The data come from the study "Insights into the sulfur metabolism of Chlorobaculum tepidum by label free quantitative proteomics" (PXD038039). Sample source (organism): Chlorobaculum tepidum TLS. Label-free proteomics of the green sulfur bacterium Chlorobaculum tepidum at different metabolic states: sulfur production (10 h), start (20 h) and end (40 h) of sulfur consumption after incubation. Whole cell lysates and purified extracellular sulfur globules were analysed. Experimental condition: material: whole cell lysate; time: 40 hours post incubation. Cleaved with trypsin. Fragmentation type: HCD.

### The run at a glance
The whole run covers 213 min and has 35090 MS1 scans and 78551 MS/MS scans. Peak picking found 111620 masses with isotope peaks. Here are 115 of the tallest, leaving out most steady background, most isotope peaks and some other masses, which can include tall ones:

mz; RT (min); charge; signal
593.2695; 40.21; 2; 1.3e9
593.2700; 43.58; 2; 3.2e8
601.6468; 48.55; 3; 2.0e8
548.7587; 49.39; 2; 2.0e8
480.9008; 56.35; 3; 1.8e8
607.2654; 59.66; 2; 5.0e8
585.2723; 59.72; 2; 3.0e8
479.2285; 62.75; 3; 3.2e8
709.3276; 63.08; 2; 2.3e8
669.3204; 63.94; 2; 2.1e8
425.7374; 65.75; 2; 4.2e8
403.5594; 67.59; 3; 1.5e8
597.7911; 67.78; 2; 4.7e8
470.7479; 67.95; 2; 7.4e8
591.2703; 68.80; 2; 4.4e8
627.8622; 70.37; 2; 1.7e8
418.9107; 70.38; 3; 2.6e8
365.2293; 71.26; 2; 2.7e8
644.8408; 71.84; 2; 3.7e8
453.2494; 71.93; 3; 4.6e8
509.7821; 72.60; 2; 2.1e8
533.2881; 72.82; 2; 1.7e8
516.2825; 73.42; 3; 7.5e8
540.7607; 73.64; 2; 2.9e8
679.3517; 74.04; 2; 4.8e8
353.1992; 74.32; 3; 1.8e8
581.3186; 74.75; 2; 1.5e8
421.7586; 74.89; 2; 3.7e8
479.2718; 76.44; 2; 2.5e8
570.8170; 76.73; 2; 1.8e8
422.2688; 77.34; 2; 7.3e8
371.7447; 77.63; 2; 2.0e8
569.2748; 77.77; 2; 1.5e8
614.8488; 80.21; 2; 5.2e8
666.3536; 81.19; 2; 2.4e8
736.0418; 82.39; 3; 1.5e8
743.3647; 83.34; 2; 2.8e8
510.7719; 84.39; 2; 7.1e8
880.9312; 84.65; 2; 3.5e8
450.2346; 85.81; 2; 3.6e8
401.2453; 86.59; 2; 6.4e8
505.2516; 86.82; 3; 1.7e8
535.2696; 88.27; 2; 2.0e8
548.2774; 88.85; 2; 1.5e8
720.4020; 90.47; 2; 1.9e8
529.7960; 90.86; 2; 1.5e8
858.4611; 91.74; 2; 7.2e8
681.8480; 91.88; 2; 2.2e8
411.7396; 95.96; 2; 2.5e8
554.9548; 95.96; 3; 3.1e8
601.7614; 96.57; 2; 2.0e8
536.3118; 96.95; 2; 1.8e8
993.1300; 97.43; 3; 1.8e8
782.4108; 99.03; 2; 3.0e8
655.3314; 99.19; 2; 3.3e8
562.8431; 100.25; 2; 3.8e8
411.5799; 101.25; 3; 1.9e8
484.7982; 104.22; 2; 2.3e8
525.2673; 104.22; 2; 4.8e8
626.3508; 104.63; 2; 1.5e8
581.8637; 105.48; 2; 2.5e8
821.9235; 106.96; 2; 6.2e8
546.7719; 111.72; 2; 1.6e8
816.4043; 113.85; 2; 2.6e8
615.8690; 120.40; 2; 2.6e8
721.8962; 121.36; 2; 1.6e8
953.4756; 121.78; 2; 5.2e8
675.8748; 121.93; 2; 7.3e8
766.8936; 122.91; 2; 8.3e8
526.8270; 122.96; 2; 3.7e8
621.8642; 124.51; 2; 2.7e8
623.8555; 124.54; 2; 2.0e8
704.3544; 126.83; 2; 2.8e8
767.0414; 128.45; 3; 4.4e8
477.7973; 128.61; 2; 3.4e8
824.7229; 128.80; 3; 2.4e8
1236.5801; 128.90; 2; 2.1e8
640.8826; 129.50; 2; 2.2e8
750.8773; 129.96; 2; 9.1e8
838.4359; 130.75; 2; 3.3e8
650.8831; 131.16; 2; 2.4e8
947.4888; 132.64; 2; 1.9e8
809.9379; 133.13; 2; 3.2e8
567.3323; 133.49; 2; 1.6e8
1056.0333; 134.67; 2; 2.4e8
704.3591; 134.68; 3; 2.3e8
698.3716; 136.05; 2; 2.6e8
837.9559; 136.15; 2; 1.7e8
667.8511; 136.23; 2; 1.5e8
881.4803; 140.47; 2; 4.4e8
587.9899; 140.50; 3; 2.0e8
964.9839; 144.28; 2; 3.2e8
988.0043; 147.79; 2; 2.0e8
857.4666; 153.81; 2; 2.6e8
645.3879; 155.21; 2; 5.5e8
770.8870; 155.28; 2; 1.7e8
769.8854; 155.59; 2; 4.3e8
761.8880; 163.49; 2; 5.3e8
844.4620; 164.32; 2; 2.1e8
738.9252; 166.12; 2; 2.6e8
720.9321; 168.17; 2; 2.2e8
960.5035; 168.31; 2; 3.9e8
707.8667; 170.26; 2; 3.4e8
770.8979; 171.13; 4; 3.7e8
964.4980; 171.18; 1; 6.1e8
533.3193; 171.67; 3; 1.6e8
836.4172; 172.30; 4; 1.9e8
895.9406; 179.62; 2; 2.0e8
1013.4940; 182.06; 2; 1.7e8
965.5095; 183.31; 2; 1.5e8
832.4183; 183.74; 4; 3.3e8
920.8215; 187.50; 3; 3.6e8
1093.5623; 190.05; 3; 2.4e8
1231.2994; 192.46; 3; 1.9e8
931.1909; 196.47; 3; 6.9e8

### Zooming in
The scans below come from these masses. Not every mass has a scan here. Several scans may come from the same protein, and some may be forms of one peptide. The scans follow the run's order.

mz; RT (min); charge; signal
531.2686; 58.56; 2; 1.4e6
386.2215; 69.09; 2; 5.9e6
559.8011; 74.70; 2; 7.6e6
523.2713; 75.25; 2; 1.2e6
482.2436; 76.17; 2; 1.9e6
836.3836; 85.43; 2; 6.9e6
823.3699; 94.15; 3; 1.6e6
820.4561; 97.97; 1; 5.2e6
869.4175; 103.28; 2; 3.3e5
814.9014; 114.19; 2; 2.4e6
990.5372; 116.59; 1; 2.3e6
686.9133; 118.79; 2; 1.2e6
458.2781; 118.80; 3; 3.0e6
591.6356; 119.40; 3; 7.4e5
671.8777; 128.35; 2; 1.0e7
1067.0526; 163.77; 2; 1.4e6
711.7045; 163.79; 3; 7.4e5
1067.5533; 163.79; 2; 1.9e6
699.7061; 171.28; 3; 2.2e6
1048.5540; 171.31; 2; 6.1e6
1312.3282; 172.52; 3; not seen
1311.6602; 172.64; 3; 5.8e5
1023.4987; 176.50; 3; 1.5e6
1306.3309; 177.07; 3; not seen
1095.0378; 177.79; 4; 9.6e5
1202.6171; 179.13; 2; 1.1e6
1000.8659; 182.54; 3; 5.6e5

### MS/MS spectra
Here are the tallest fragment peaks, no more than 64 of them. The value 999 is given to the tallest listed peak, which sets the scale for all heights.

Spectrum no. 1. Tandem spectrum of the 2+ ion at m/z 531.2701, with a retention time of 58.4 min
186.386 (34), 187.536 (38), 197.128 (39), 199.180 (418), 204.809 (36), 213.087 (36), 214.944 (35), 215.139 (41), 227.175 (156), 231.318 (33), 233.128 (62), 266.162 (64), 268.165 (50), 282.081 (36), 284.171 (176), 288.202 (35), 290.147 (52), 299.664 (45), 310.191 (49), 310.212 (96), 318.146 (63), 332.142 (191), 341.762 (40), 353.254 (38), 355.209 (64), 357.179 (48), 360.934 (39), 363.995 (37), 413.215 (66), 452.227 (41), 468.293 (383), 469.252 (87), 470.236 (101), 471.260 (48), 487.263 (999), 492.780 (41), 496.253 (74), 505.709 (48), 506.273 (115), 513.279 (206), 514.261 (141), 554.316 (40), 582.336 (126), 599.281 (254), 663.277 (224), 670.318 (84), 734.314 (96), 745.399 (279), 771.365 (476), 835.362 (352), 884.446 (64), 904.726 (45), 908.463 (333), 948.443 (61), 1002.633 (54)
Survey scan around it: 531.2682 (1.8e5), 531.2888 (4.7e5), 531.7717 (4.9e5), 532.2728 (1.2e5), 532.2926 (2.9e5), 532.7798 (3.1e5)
Top candidate: ILTAPM(+15.99)EDR (very high)
Source protein: SbsA Ig-like domain-containing protein (CT2013, Q8KAY5)
Annotation:
a2: 199.180
b2: 227.175
y2: 290.147
b3-18: 310.212
y5^2+: 332.142
y5-64: 599.281
y5: 663.277
y6-64: 670.318
y6: 734.314
y7-64: 771.365
y7: 835.362
y8-64: 884.446
y8: 948.443
Looks chimeric with: GPYYNLAHK/2 at m/z 531.77, with y2 284.171, b3 318.146, y3 355.209, y4 468.293, y5 582.336, y6 745.399, y7 908.463

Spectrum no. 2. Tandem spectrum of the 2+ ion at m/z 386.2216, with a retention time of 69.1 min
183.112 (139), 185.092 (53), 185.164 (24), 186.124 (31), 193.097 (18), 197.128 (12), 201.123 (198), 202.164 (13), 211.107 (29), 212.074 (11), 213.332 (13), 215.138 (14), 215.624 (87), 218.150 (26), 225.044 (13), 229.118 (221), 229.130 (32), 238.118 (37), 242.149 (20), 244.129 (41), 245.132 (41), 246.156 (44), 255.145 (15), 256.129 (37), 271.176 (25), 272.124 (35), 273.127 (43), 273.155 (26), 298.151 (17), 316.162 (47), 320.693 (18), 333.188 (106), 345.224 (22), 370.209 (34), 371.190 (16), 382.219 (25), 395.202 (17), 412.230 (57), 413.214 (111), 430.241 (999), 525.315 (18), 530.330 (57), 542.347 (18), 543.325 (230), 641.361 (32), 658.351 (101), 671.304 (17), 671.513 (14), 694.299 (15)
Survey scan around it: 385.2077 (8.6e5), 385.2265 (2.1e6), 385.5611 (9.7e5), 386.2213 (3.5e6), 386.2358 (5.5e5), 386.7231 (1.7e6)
Top candidate: LDIPSAR (very high)
Source protein: SbsA Ig-like domain-containing protein (CT2013, Q8KAY5)
Annotation:
int. PS: 185.092
a2: 201.123
b2-18: 211.107
y4^2+: 215.624
b2: 229.118
y2-17: 229.130
int. PSA-18: 238.118
y2: 246.156
int. PSA: 256.129
y3-17: 316.162
y3: 333.188
y4-18: 412.230
y4-17: 413.214
y4: 430.241
y5-18: 525.315
y5: 543.325
y6: 658.351

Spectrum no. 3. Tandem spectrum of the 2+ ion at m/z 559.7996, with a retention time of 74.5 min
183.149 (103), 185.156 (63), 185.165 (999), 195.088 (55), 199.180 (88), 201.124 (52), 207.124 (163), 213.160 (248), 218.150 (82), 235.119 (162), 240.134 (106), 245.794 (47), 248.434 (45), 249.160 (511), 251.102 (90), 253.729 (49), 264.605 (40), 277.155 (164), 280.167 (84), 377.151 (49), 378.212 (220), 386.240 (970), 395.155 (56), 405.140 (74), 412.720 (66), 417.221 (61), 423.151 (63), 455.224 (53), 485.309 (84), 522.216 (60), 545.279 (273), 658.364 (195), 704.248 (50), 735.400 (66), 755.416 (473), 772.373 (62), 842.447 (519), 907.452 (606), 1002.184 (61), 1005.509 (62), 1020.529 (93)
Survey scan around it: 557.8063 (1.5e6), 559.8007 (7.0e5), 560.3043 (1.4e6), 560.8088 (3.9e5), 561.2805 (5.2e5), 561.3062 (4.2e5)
Top candidate: LYSPLQQNR (very high)
Source protein: SbsA Ig-like domain-containing protein (CT2013, Q8KAY5)
Annotation:
a2: 249.160
b2: 277.155
y6^2+: 378.212
y7-18^2+: 412.720
y3: 417.221
y4: 545.279
y5: 658.364
y6: 755.416
y7: 842.447
y8: 1005.509
Looks chimeric with: VIGDSYVPAAK/2 at m/z 560.30, with b2 213.160, y2 218.150, y4 386.240, y5 485.309, y7 735.400, y9 907.452

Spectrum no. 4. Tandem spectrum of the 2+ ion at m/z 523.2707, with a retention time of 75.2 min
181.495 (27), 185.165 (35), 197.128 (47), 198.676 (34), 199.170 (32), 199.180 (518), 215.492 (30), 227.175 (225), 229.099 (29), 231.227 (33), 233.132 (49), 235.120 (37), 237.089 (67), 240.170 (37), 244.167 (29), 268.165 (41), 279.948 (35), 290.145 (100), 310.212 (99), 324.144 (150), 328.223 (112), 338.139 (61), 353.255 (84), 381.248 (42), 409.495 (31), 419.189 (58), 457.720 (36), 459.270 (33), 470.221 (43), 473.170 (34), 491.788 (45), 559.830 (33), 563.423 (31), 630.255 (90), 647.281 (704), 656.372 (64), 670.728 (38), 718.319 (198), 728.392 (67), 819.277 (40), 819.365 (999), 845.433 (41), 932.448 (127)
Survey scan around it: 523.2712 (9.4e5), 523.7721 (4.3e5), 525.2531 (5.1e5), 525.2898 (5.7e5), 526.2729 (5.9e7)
Against scan 1, the neutral mass is about 16.00 Da lighter. Shared peaks include that scan's b2 and y2. Shifted by that mass, divided by the ion's charge: that scan's y5 to 647.281, y5^2+ to 324.144, y6 to 718.319, y7 to 819.365, y8 to 932.448.
Top candidate: ILTAPMEDR (very high)
Source protein: SbsA Ig-like domain-containing protein (CT2013, Q8KAY5)
Annotation:
a2: 199.180
b2: 227.175
int. PM: 229.099
y2: 290.145
b3-18: 310.212
y5^2+: 324.144
b3: 328.223
b4-18: 381.248
y3: 419.189
y8-18^2+: 457.720
int. PMED: 473.170
y5-17: 630.255
y5: 647.281
y6: 718.319
y7: 819.365
y8: 932.448

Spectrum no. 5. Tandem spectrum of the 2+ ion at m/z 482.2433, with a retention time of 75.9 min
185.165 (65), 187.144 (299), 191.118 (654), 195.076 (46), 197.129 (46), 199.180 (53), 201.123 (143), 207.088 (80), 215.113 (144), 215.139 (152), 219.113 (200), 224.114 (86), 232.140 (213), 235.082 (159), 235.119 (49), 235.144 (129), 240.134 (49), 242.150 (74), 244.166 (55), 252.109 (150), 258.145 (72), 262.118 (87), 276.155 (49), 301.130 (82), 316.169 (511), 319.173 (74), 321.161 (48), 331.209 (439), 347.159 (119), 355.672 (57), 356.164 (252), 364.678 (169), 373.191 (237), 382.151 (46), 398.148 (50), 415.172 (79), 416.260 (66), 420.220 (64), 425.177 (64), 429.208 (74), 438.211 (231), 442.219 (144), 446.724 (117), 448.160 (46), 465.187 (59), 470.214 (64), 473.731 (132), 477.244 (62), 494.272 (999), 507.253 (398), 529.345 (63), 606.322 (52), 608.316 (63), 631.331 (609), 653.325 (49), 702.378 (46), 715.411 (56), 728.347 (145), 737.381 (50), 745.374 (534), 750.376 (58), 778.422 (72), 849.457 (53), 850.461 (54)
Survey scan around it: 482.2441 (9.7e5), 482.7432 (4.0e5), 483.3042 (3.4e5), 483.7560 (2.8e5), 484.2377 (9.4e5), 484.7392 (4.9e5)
Top candidate: AFNHYVGR (very high)
Source protein: SbsA Ig-like domain-containing protein (CT2013, Q8KAY5)
Annotation:
a2: 191.118
y2-17: 215.113
b2: 219.113
int. NH-28: 224.114
y2: 232.140
int. NH: 252.109
int. FN: 262.118
int. HY: 301.130
y5^2+: 316.169
y3: 331.209
y6-17^2+: 364.678
y6^2+: 373.191
int. NHY: 415.172
y7-17^2+: 438.211
a4: 442.219
y7^2+: 446.724
b4: 470.214
p-17^2+: 473.731
y4-17: 477.244
y4: 494.272
y5: 631.331
y6-17: 728.347
y6: 745.374

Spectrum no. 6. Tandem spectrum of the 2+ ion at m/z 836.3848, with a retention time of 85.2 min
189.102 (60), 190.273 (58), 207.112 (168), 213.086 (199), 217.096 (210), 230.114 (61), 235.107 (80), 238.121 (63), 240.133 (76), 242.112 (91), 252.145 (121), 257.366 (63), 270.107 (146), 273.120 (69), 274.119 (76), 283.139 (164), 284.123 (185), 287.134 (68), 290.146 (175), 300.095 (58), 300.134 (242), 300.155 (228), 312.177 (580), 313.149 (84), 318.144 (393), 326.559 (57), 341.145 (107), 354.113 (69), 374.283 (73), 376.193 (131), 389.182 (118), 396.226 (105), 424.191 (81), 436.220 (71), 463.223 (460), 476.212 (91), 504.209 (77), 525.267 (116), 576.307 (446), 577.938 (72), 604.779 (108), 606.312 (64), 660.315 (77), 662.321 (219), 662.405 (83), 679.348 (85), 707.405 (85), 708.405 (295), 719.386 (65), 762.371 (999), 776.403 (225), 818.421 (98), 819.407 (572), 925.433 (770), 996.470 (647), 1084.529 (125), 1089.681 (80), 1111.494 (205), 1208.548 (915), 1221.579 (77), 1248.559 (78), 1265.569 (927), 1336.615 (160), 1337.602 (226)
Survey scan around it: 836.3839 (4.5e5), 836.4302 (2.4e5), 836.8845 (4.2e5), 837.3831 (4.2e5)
Top candidate: FSTAGPDAYGEISGSGR (very high)
Source protein: SbsA Ig-like domain-containing protein (CT2013, Q8KAY5)
Annotation:
a2: 207.112
int. PD: 213.086
b2-18: 217.096
int. TAG: 230.114
b2: 235.107
int. GPD: 270.107
int. PDA: 284.123
int. GEI: 300.155
b3-18: 318.144
int. AGPD: 341.145
y4: 376.193
b4-18: 389.182
y5: 463.223
int. PDAYG: 504.209
y6: 576.307
y12^2+: 604.779
y8: 762.371
y9: 925.433
y10: 996.470
y11: 1111.494
y12: 1208.548
y13: 1265.569
y14: 1336.615

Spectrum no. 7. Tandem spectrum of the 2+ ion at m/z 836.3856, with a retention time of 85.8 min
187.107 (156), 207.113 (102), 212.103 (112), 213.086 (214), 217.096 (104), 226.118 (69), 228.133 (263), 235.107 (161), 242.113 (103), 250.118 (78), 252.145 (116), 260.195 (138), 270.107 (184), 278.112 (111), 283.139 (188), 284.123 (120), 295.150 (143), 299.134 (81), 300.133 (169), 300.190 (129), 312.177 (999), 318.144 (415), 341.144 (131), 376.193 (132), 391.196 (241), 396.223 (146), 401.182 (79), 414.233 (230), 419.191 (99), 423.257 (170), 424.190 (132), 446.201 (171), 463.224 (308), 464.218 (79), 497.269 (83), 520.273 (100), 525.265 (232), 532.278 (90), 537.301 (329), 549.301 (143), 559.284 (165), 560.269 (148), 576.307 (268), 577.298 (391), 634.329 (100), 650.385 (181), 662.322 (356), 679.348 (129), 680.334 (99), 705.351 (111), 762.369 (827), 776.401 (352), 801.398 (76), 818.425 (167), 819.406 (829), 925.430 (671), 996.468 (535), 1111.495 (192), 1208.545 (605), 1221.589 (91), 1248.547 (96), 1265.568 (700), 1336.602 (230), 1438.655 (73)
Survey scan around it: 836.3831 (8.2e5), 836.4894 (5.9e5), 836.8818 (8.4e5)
The same precursor as scan 6. Recurring here: scan 6's y6, y8, y9, y10, y11, y12, y13 and y14.
Top candidate: FSTAGPDAYGEISGSGR (very high)
Source protein: SbsA Ig-like domain-containing protein (CT2013, Q8KAY5)
Annotation:
a2: 207.113
int. PD: 213.086
b2-18: 217.096
int. AGP: 226.118
b2: 235.107
int. GPD: 270.107
int. PDA: 284.123
b3-18: 318.144
int. AGPD: 341.144
y4: 376.193
b5-18: 446.201
y5: 463.224
y6-17: 559.284
y6: 576.307
y7: 705.351
y8: 762.369
y9: 925.430
y10: 996.468
y11: 1111.495
y12: 1208.545
y13-17: 1248.547
y13: 1265.568
y14: 1336.602

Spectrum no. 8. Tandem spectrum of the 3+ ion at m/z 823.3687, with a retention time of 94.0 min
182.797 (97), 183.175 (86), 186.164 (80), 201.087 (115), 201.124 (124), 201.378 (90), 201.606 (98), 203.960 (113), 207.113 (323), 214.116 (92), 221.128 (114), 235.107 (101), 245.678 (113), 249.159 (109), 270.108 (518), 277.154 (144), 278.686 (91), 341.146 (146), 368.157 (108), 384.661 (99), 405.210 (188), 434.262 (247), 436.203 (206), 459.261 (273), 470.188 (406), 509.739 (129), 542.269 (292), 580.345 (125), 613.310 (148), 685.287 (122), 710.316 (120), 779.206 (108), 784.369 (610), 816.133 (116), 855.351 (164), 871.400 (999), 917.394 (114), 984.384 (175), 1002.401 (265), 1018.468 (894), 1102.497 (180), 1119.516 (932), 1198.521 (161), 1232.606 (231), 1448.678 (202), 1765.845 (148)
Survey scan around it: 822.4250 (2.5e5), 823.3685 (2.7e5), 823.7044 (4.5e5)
Top candidate: FSPGDAESQTSELTFSGNAHTER (high)
Source protein: SbsA Ig-like domain-containing protein (CT2013, Q8KAY5)
Annotation:
int. AE: 201.087
a2: 207.113
b2: 235.107
int. PGD: 270.108
int. PGDA: 341.146
int. HTE: 368.157
y3: 405.210
y8^2+: 436.203
int. PGDAE: 470.188
y9^2+: 509.739
y4: 542.269
y5: 613.310
y6-17: 710.316
y7: 784.369
y8: 871.400
y9: 1018.468
y10-17: 1102.497
y10: 1119.516
y11: 1232.606
y13: 1448.678

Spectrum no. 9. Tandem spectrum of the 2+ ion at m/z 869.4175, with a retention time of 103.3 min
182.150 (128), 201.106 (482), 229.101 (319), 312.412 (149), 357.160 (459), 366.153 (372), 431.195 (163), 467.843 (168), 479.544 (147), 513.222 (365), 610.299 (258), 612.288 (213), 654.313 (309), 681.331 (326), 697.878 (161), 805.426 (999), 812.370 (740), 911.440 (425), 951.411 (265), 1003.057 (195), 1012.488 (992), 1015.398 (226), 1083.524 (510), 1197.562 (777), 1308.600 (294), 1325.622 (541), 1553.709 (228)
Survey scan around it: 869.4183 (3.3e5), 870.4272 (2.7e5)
Top candidate: LAPMQNATVMAYNASR (high)
Source protein: SbsA Ig-like domain-containing protein (CT2013, Q8KAY5)
Annotation:
int. PM-28: 201.106
int. PM: 229.101
int. PMQ: 357.160
y5: 610.299
y12-18^2+: 654.313
y6: 681.331
y7: 812.370
y8: 911.440
y9: 1012.488
y10: 1083.524
y11: 1197.562
y12-17: 1308.600
y12: 1325.622
y14: 1553.709

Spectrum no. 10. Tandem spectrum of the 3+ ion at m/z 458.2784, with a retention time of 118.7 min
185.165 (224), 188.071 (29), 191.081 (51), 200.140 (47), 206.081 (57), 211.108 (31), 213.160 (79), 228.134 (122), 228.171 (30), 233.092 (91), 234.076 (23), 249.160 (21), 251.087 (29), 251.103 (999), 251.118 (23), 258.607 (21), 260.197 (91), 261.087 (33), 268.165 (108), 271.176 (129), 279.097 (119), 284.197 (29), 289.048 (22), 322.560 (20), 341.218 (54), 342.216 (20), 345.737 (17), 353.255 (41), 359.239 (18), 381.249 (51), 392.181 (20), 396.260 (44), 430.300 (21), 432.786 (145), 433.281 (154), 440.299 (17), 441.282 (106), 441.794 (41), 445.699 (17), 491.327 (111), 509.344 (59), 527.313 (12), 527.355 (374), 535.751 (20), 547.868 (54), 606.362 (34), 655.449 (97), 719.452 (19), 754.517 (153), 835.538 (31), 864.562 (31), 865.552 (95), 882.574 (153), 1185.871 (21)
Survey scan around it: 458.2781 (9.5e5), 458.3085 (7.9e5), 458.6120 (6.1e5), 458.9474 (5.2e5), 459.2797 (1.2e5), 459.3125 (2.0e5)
Top candidate: DYLVQVKPGILK (very high)
Source protein: SbsA Ig-like domain-containing protein (CT2013, Q8KAY5)
Annotation:
int. LV-28: 185.165
int. VQ-28: 200.140
int. LV: 213.160
int. VQ: 228.134
int. VK: 228.171
a2: 251.103
y2: 260.197
b2-18: 261.087
int. PGI: 268.165
b2: 279.097
int. GIL: 284.197
int. LVQ: 341.218
int. PGIL: 381.249
b3: 392.181
int. KPGI: 396.260
y4: 430.300
y8-17^2+: 433.281
y8^2+: 441.794
y9^2+: 491.327
y5: 527.355
y10^2+: 547.868
y6: 655.449
y7: 754.517
y8-17: 865.552
y8: 882.574

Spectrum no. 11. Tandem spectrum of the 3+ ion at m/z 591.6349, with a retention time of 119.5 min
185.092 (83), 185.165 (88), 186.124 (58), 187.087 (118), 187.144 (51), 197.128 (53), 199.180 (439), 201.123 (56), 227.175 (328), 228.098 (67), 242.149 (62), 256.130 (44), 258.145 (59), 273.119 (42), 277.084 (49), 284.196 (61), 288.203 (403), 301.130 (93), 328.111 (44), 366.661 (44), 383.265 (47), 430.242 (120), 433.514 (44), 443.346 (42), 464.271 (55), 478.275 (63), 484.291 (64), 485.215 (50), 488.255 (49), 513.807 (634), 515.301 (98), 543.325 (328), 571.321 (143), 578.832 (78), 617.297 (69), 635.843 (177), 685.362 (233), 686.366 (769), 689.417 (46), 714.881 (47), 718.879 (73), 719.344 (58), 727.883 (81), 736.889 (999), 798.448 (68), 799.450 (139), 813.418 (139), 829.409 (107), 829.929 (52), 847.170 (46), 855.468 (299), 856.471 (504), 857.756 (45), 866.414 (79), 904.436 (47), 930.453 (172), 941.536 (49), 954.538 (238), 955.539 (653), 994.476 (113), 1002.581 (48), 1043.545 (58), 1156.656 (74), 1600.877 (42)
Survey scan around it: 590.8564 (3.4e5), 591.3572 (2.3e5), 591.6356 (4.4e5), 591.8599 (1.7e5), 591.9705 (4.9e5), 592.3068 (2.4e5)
Top candidate: GGWTTEDVRLDIPSAR (very high)
Source protein: SbsA Ig-like domain-containing protein (CT2013, Q8KAY5)
Annotation:
int. PSA: 256.130
b3: 301.130
y4: 430.242
y8^2+: 464.271
int. DVRL: 484.291
b5-18: 485.215
y9^2+: 513.807
y5: 543.325
y10^2+: 571.321
y11^2+: 635.843
y12^2+: 686.366
y13-18^2+: 727.883
y13^2+: 736.889
y14^2+: 829.929
Looks chimeric with: LIVGLGNPELR/2 at m/z 590.86, with b2 227.175, y2 288.203, b4 383.265, y6 685.362, y7 798.448, y8 855.468, y9 954.538

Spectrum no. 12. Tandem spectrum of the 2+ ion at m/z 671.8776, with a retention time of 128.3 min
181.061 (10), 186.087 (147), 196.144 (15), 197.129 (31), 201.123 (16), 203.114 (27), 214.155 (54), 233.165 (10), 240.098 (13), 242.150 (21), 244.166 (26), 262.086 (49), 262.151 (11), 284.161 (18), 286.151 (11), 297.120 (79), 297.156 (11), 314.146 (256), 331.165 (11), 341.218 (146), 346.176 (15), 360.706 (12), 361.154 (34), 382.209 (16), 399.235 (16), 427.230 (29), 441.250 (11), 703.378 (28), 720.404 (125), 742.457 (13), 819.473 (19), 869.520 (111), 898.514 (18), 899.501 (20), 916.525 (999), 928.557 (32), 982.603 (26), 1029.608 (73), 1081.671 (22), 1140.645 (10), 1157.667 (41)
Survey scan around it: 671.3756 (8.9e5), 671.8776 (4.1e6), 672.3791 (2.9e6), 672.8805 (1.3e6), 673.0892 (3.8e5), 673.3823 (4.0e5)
Top candidate: GQQIPVPFTISR (very high)
Source protein: SbsA Ig-like domain-containing protein (CT2013, Q8KAY5)
Annotation:
b2: 186.087
int. PV: 197.129
int. IS: 201.123
int. QI-28: 214.155
int. QI: 242.150
y2: 262.151
a3: 286.151
b3-17: 297.120
b3: 314.146
int. PFT: 346.176
y6^2+: 360.706
a4: 399.235
b4: 427.230
int. PVPF: 441.250
b7-17: 703.378
b7: 720.404
y7: 819.473
y8-18: 898.514
y8-17: 899.501
y8: 916.525
y9: 1029.608
y10-17: 1140.645
y10: 1157.667

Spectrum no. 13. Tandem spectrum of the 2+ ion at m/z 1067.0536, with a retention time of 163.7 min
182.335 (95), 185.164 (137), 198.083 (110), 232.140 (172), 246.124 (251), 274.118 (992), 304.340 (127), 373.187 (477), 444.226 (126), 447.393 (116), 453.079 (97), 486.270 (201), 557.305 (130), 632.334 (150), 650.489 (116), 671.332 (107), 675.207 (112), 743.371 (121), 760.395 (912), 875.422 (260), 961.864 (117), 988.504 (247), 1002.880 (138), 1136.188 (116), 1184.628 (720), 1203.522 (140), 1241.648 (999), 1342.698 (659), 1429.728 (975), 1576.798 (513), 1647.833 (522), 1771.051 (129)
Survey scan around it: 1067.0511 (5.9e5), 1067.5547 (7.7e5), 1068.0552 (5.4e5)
Top candidate: SWVLAFSTGPVIDQGTIEGR (very high)
Source protein: SbsA Ig-like domain-containing protein (CT2013, Q8KAY5)
Annotation:
y2: 232.140
a2: 246.124
b2: 274.118
b3: 373.187
b4: 486.270
b5: 557.305
y6: 632.334
y7-17: 743.371
y7: 760.395
y8: 875.422
y9: 988.504
y11: 1184.628
y12: 1241.648
y13: 1342.698
y14: 1429.728
y15: 1576.798
y16: 1647.833

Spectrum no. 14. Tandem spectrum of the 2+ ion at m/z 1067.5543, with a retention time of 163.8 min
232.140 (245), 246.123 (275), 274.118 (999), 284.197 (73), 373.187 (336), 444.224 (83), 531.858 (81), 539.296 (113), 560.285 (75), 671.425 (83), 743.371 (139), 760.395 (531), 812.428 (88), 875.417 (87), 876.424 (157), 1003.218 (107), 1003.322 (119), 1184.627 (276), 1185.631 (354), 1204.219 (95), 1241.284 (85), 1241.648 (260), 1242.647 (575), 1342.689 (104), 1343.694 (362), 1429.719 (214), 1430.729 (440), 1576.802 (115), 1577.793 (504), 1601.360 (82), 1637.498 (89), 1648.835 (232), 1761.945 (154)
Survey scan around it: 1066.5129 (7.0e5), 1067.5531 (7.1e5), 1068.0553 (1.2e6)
Top candidate: SWVLAFSTGPVIDQGTIEGR selected as M+1 (very high)
Source protein: SbsA Ig-like domain-containing protein (CT2013, Q8KAY5)
Annotation:
y2: 232.140
a2: 246.123
b2: 274.118
int. VLA: 284.197
b3: 373.187
b5-18: 539.296
y7-17: 743.371
y7: 760.395
y8: 875.417
y8 isotope: 876.424
y11: 1184.627
y11 isotope: 1185.631
y12: 1241.648
y12 isotope: 1242.647
y13: 1342.689
y13 isotope: 1343.694
y14: 1429.719
y14 isotope: 1430.729
y15: 1576.802
y15 isotope: 1577.793

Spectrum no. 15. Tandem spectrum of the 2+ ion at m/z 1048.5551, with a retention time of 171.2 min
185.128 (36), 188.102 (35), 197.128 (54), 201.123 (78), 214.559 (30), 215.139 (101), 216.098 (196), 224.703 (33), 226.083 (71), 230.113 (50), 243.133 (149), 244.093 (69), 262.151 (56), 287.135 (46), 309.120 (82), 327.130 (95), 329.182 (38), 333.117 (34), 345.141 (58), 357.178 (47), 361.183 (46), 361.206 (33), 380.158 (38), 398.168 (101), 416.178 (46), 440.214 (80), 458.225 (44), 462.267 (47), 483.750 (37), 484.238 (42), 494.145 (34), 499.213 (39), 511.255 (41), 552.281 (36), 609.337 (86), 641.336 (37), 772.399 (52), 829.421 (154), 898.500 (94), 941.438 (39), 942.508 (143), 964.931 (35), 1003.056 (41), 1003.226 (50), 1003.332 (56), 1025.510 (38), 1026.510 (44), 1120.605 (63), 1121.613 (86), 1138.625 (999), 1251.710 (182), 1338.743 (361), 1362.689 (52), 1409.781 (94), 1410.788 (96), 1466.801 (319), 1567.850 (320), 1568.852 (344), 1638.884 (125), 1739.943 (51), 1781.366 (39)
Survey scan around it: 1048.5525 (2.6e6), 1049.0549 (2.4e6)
Top candidate: IENTATGASLPVLGYFSLSR (very high)
Source protein: SbsA Ig-like domain-containing protein (CT2013, Q8KAY5)
Annotation:
int. NT-28: 188.102
int. PV: 197.128
int. SL: 201.123
a2: 215.139
int. NT: 216.098
int. EN-18: 226.083
int. ATG: 230.113
b2: 243.133
int. EN: 244.093
y2: 262.151
int. NTA: 287.135
int. ENT-18: 327.130
a3: 329.182
int. ENT: 345.141
b3: 357.178
int. ENTA: 416.178
b4-18: 440.214
b4: 458.225
y4: 462.267
b5-18: 511.255
y5: 609.337
y6: 772.399
y7: 829.421
y8: 942.508
y10: 1138.625
y11: 1251.710
y12: 1338.743
y13: 1409.781
y13 isotope: 1410.788
y14: 1466.801
y15: 1567.850
y15 isotope: 1568.852
y16: 1638.884
y17: 1739.943

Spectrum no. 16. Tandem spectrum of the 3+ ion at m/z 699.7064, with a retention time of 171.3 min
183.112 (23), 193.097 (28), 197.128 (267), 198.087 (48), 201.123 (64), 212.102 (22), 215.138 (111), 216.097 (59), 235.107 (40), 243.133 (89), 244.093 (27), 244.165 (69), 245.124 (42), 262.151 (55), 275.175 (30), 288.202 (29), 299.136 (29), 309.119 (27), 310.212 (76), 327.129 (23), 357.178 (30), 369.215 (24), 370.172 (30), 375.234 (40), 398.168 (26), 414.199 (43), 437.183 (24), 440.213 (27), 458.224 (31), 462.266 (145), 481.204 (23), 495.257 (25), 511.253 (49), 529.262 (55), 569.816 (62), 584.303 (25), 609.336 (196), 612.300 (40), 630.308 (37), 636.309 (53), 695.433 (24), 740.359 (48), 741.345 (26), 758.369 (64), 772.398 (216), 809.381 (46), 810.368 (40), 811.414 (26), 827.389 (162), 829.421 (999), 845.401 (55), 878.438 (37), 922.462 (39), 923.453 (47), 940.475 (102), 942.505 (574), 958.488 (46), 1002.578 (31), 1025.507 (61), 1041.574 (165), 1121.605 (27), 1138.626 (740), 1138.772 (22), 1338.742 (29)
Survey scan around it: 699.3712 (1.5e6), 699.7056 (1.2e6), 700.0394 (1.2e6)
Top candidate: IENTATGASLPVLGYFSLSR selected as M+1 (very high)
Source protein: SbsA Ig-like domain-containing protein (CT2013, Q8KAY5)
Annotation:
int. SL-18: 183.112
int. PV: 197.128
int. NT-18: 198.087
int. SL: 201.123
a2: 215.138
int. NT: 216.097
int. FS: 235.107
b2: 243.133
int. EN: 244.093
y2-17: 245.124
y2: 262.151
int. LPV: 310.212
b3: 357.178
int. ASLP: 369.215
y3: 375.234
b4-18: 440.213
b4: 458.224
y4: 462.266
b5-18: 511.253
b5: 529.262
y10^2+: 569.816
y5: 609.336
b6-18: 612.300
b6: 630.308
b8-18: 740.359
b8-17: 741.345
b8: 758.369
y6: 772.398
y7-18: 811.414
b9-18: 827.389
y7: 829.421
b9: 845.401
b10-18: 940.475
y8: 942.505
b10: 958.488
y9: 1041.574
y10-17: 1121.605
y10: 1138.626
y12: 1338.742

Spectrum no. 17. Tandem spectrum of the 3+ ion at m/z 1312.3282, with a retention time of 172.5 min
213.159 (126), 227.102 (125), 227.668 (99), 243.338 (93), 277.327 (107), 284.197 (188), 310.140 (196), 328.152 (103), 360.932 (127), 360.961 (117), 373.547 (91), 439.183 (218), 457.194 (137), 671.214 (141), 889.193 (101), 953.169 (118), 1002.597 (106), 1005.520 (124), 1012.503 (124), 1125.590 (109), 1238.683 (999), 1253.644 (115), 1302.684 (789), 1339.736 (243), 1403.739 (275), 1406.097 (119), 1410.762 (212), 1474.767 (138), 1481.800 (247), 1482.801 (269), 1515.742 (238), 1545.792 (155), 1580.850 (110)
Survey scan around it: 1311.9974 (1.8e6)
Top candidate: IVAITDNNGNLQFDPETEVFAVAATPTVQTGM(+15.99)AGVGLR selected as M+2 (high)
Source protein: SbsA Ig-like domain-containing protein (CT2013, Q8KAY5)
Annotation:
b2: 213.159
b3: 284.197
int. PET-18: 310.140
int. PET: 328.152
int. PETE: 457.194
y10: 1005.520
b10: 1012.503
b11: 1125.590
y13-64: 1238.683
b12: 1253.644
y13: 1302.684
y14-64: 1339.736
y14: 1403.739
y15-64: 1410.762
y15: 1474.767
y16-64: 1481.800
y16-64 isotope: 1482.801
b14: 1515.742
y16: 1545.792

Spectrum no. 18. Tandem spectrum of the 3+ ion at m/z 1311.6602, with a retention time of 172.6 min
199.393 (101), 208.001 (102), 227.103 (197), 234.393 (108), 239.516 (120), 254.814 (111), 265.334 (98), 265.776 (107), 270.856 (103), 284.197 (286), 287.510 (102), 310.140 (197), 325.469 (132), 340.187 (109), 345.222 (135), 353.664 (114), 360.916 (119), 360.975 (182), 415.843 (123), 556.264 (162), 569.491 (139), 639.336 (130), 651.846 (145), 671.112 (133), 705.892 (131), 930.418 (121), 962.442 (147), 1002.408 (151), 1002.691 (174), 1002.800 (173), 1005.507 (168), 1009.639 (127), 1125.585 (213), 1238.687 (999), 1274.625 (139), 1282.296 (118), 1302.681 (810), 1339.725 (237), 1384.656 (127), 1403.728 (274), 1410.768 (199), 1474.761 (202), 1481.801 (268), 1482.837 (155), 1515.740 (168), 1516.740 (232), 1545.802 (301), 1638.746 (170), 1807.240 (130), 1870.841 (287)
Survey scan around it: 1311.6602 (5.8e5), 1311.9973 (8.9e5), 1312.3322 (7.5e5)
Top candidate: IVAITDNNGNLQFDPETEVFAVAATPTVQTGM(+15.99)AGVGLR (low)
Source protein: SbsA Ig-like domain-containing protein (CT2013, Q8KAY5), if the peptide is right
Annotation:
b3: 284.197
y3: 345.222
int. PETEV: 556.264
y13^2+: 651.846
y10: 1005.507
b11: 1125.585
y13-64: 1238.687
y13: 1302.681
y14-64: 1339.725
y14: 1403.728
y15-64: 1410.768
y15: 1474.761
y16-64: 1481.801
b14: 1515.740
b14 isotope: 1516.740
y16: 1545.802

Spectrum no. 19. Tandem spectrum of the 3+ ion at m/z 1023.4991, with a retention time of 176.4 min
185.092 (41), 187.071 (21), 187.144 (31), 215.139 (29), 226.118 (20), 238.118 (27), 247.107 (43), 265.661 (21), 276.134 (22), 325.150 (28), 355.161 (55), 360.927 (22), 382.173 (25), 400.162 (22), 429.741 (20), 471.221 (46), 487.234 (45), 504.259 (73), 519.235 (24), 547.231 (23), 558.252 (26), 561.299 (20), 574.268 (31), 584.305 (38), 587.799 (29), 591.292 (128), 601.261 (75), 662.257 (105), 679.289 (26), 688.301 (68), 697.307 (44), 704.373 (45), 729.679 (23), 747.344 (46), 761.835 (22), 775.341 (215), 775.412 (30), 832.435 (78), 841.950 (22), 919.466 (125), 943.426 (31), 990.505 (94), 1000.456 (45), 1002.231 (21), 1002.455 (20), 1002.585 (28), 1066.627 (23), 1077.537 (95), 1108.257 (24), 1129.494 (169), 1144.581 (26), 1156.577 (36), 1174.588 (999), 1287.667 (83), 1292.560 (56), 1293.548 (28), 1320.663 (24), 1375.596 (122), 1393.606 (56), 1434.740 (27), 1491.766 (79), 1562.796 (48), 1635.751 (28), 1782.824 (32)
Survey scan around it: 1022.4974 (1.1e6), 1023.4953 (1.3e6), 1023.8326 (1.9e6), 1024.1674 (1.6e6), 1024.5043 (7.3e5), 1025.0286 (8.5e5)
Top candidate: FDFHDLPAGEYTIAGFIPSASGAISPMTR (very high)
Source protein: SbsA Ig-like domain-containing protein (CT2013, Q8KAY5)
Annotation:
int. PS: 185.092
int. GE: 187.071
int. TI-28: 187.144
int. TI: 215.139
int. PAG: 226.118
int. AGF: 276.134
int. PAGE: 355.161
a3: 382.173
int. DFH: 400.162
int. PSASGA: 471.221
y4-17: 487.234
y4: 504.259
a4: 519.235
b4: 547.231
y5-17: 574.268
y12^2+: 587.799
y5: 591.292
b5: 662.257
b12-18^2+: 688.301
b12^2+: 697.307
y6: 704.373
a6: 747.344
b6: 775.341
y7: 775.412
y8: 832.435
y9: 919.466
b8: 943.426
y10: 990.505
b9: 1000.456
y11: 1077.537
b10: 1129.494
y12-18: 1156.577
y12: 1174.588
y13: 1287.667
b11: 1292.560
b12-18: 1375.596
b12: 1393.606
y14: 1434.740
y15: 1491.766
y16: 1562.796

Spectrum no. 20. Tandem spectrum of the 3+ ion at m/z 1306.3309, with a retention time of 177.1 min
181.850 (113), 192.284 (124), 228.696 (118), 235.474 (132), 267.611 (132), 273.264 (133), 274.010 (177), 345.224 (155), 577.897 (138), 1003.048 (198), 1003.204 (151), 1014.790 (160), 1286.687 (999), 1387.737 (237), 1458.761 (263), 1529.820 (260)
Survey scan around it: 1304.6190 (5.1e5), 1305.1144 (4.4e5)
Top candidate: IVAITDNNGNLQFDPETEVFAVAATPTVQTGMAGVGLR (low)
Source protein: SbsA Ig-like domain-containing protein (CT2013, Q8KAY5), if the peptide is right
Annotation:
y3: 345.224
y13: 1286.687
y14: 1387.737
y15: 1458.761
y16: 1529.820

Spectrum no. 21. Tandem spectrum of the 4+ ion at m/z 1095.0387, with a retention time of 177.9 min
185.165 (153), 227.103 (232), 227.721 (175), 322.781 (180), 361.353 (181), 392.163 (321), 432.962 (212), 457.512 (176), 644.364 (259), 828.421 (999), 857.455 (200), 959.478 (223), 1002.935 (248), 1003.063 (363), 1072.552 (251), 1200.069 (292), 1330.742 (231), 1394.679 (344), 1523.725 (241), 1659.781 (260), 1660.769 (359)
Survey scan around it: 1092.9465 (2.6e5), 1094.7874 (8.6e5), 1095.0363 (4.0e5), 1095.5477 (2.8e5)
Top candidate: not identified

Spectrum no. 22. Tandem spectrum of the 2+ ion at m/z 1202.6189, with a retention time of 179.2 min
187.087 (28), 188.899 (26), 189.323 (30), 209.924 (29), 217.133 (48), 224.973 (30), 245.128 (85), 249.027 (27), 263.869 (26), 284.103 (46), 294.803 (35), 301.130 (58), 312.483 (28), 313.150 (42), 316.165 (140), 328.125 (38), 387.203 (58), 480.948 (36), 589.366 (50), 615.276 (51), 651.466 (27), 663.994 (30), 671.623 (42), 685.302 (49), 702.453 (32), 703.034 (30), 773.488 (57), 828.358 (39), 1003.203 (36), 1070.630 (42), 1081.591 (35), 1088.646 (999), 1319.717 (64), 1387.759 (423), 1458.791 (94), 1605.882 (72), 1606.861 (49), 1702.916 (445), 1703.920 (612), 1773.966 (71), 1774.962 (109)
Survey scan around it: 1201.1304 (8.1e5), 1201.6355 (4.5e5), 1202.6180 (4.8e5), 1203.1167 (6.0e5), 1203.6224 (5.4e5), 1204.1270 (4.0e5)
Top candidate: WNSGSVAPFAPSDPFAALTITVR (high)
Source protein: SbsA Ig-like domain-containing protein (CT2013, Q8KAY5)
Annotation:
int. PF-28: 217.133
int. PF: 245.128
b2-17: 284.103
b2: 301.130
int. APF: 316.165
int. APFA: 387.203
y5: 589.366
int. PFAPSD: 615.276
y6: 702.453
y7: 773.488
y10-18: 1070.630
y10: 1088.646
y13: 1387.759
y14: 1458.791
y16: 1702.916
y16 isotope: 1703.920
y17: 1773.966
y17 isotope: 1774.962

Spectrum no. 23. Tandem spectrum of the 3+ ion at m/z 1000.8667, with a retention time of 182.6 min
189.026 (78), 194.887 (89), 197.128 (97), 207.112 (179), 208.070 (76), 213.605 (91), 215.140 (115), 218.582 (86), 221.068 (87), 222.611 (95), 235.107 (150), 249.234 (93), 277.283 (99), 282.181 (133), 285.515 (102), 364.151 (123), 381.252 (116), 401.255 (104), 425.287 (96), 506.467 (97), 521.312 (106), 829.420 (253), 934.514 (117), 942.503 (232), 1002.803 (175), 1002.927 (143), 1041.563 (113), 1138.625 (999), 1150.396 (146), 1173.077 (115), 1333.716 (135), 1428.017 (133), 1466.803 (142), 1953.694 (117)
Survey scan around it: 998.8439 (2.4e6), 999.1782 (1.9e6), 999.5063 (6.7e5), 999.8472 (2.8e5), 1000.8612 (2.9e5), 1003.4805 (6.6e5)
Top candidate: SFELSAIRIENTATGASLPVLGYFSLSR selected as M+1 (high)
Source protein: SbsA Ig-like domain-containing protein (CT2013, Q8KAY5)
Annotation:
int. PV: 197.128
a2: 207.112
b2: 235.107
b3: 364.151
y7: 829.420
y8: 942.503
y9: 1041.563
y10: 1138.625
y14: 1466.803

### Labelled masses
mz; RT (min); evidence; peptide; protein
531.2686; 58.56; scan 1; ILTAPM(+15.99)EDR; SbsA Ig-like domain-containing protein (Q8KAY5)
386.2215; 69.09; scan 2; LDIPSAR; SbsA Ig-like domain-containing protein (Q8KAY5)
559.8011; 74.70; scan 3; LYSPLQQNR; SbsA Ig-like domain-containing protein (Q8KAY5)
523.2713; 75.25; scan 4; ILTAPMEDR; SbsA Ig-like domain-containing protein (Q8KAY5)
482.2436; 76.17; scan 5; AFNHYVGR; SbsA Ig-like domain-containing protein (Q8KAY5)
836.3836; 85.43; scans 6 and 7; FSTAGPDAYGEISGSGR; SbsA Ig-like domain-containing protein (Q8KAY5)
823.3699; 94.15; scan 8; FSPGDAESQTSELTFSGNAHTER; SbsA Ig-like domain-containing protein (Q8KAY5)
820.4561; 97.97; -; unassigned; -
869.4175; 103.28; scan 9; LAPMQNATVMAYNASR; SbsA Ig-like domain-containing protein (Q8KAY5)
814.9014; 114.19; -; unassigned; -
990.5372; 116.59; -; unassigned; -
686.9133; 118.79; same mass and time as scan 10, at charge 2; DYLVQVKPGILK; SbsA Ig-like domain-containing protein (Q8KAY5)
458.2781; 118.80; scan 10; DYLVQVKPGILK; SbsA Ig-like domain-containing protein (Q8KAY5)
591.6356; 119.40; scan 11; GGWTTEDVRLDIPSAR; SbsA Ig-like domain-containing protein (Q8KAY5)
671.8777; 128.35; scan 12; GQQIPVPFTISR; SbsA Ig-like domain-containing protein (Q8KAY5)
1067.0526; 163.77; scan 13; SWVLAFSTGPVIDQGTIEGR; SbsA Ig-like domain-containing protein (Q8KAY5)
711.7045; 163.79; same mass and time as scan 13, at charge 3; SWVLAFSTGPVIDQGTIEGR; SbsA Ig-like domain-containing protein (Q8KAY5)
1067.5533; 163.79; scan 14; SWVLAFSTGPVIDQGTIEGR selected as M+1; SbsA Ig-like domain-containing protein (Q8KAY5)
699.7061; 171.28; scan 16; IENTATGASLPVLGYFSLSR selected as M+1; SbsA Ig-like domain-containing protein (Q8KAY5)
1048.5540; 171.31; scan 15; IENTATGASLPVLGYFSLSR; SbsA Ig-like domain-containing protein (Q8KAY5)
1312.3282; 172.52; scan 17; IVAITDNNGNLQFDPETEVFAVAATPTVQTGM(+15.99)AGVGLR selected as M+2; SbsA Ig-like domain-containing protein (Q8KAY5)
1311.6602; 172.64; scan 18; IVAITDNNGNLQFDPETEVFAVAATPTVQTGM(+15.99)AGVGLR (uncertain); SbsA Ig-like domain-containing protein (Q8KAY5), if the peptide is right
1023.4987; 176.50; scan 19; FDFHDLPAGEYTIAGFIPSASGAISPMTR; SbsA Ig-like domain-containing protein (Q8KAY5)
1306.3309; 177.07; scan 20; IVAITDNNGNLQFDPETEVFAVAATPTVQTGMAGVGLR (uncertain); SbsA Ig-like domain-containing protein (Q8KAY5), if the peptide is right
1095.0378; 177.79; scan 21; unassigned; -
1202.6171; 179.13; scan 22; WNSGSVAPFAPSDPFAALTITVR; SbsA Ig-like domain-containing protein (Q8KAY5)
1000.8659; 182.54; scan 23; SFELSAIRIENTATGASLPVLGYFSLSR selected as M+1; SbsA Ig-like domain-containing protein (Q8KAY5)

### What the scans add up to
- Scans 1, 2, 3, 4, 5, 6, 7, 8, 9, 10, 11, 12, 13, 14, 15, 16, 17, 19, 22 and 23: 16 peptides of SbsA Ig-like domain-containing protein (CT2013, Q8KAY5). These scans cover residues 60-67, 96-104, 126-145, 151-166, 199-236, 270-297, 306-314, 321-343, 398-409, 428-439, 455-471 and 504-571 of its 584 residues. Scans 18 and 20 may belong here too.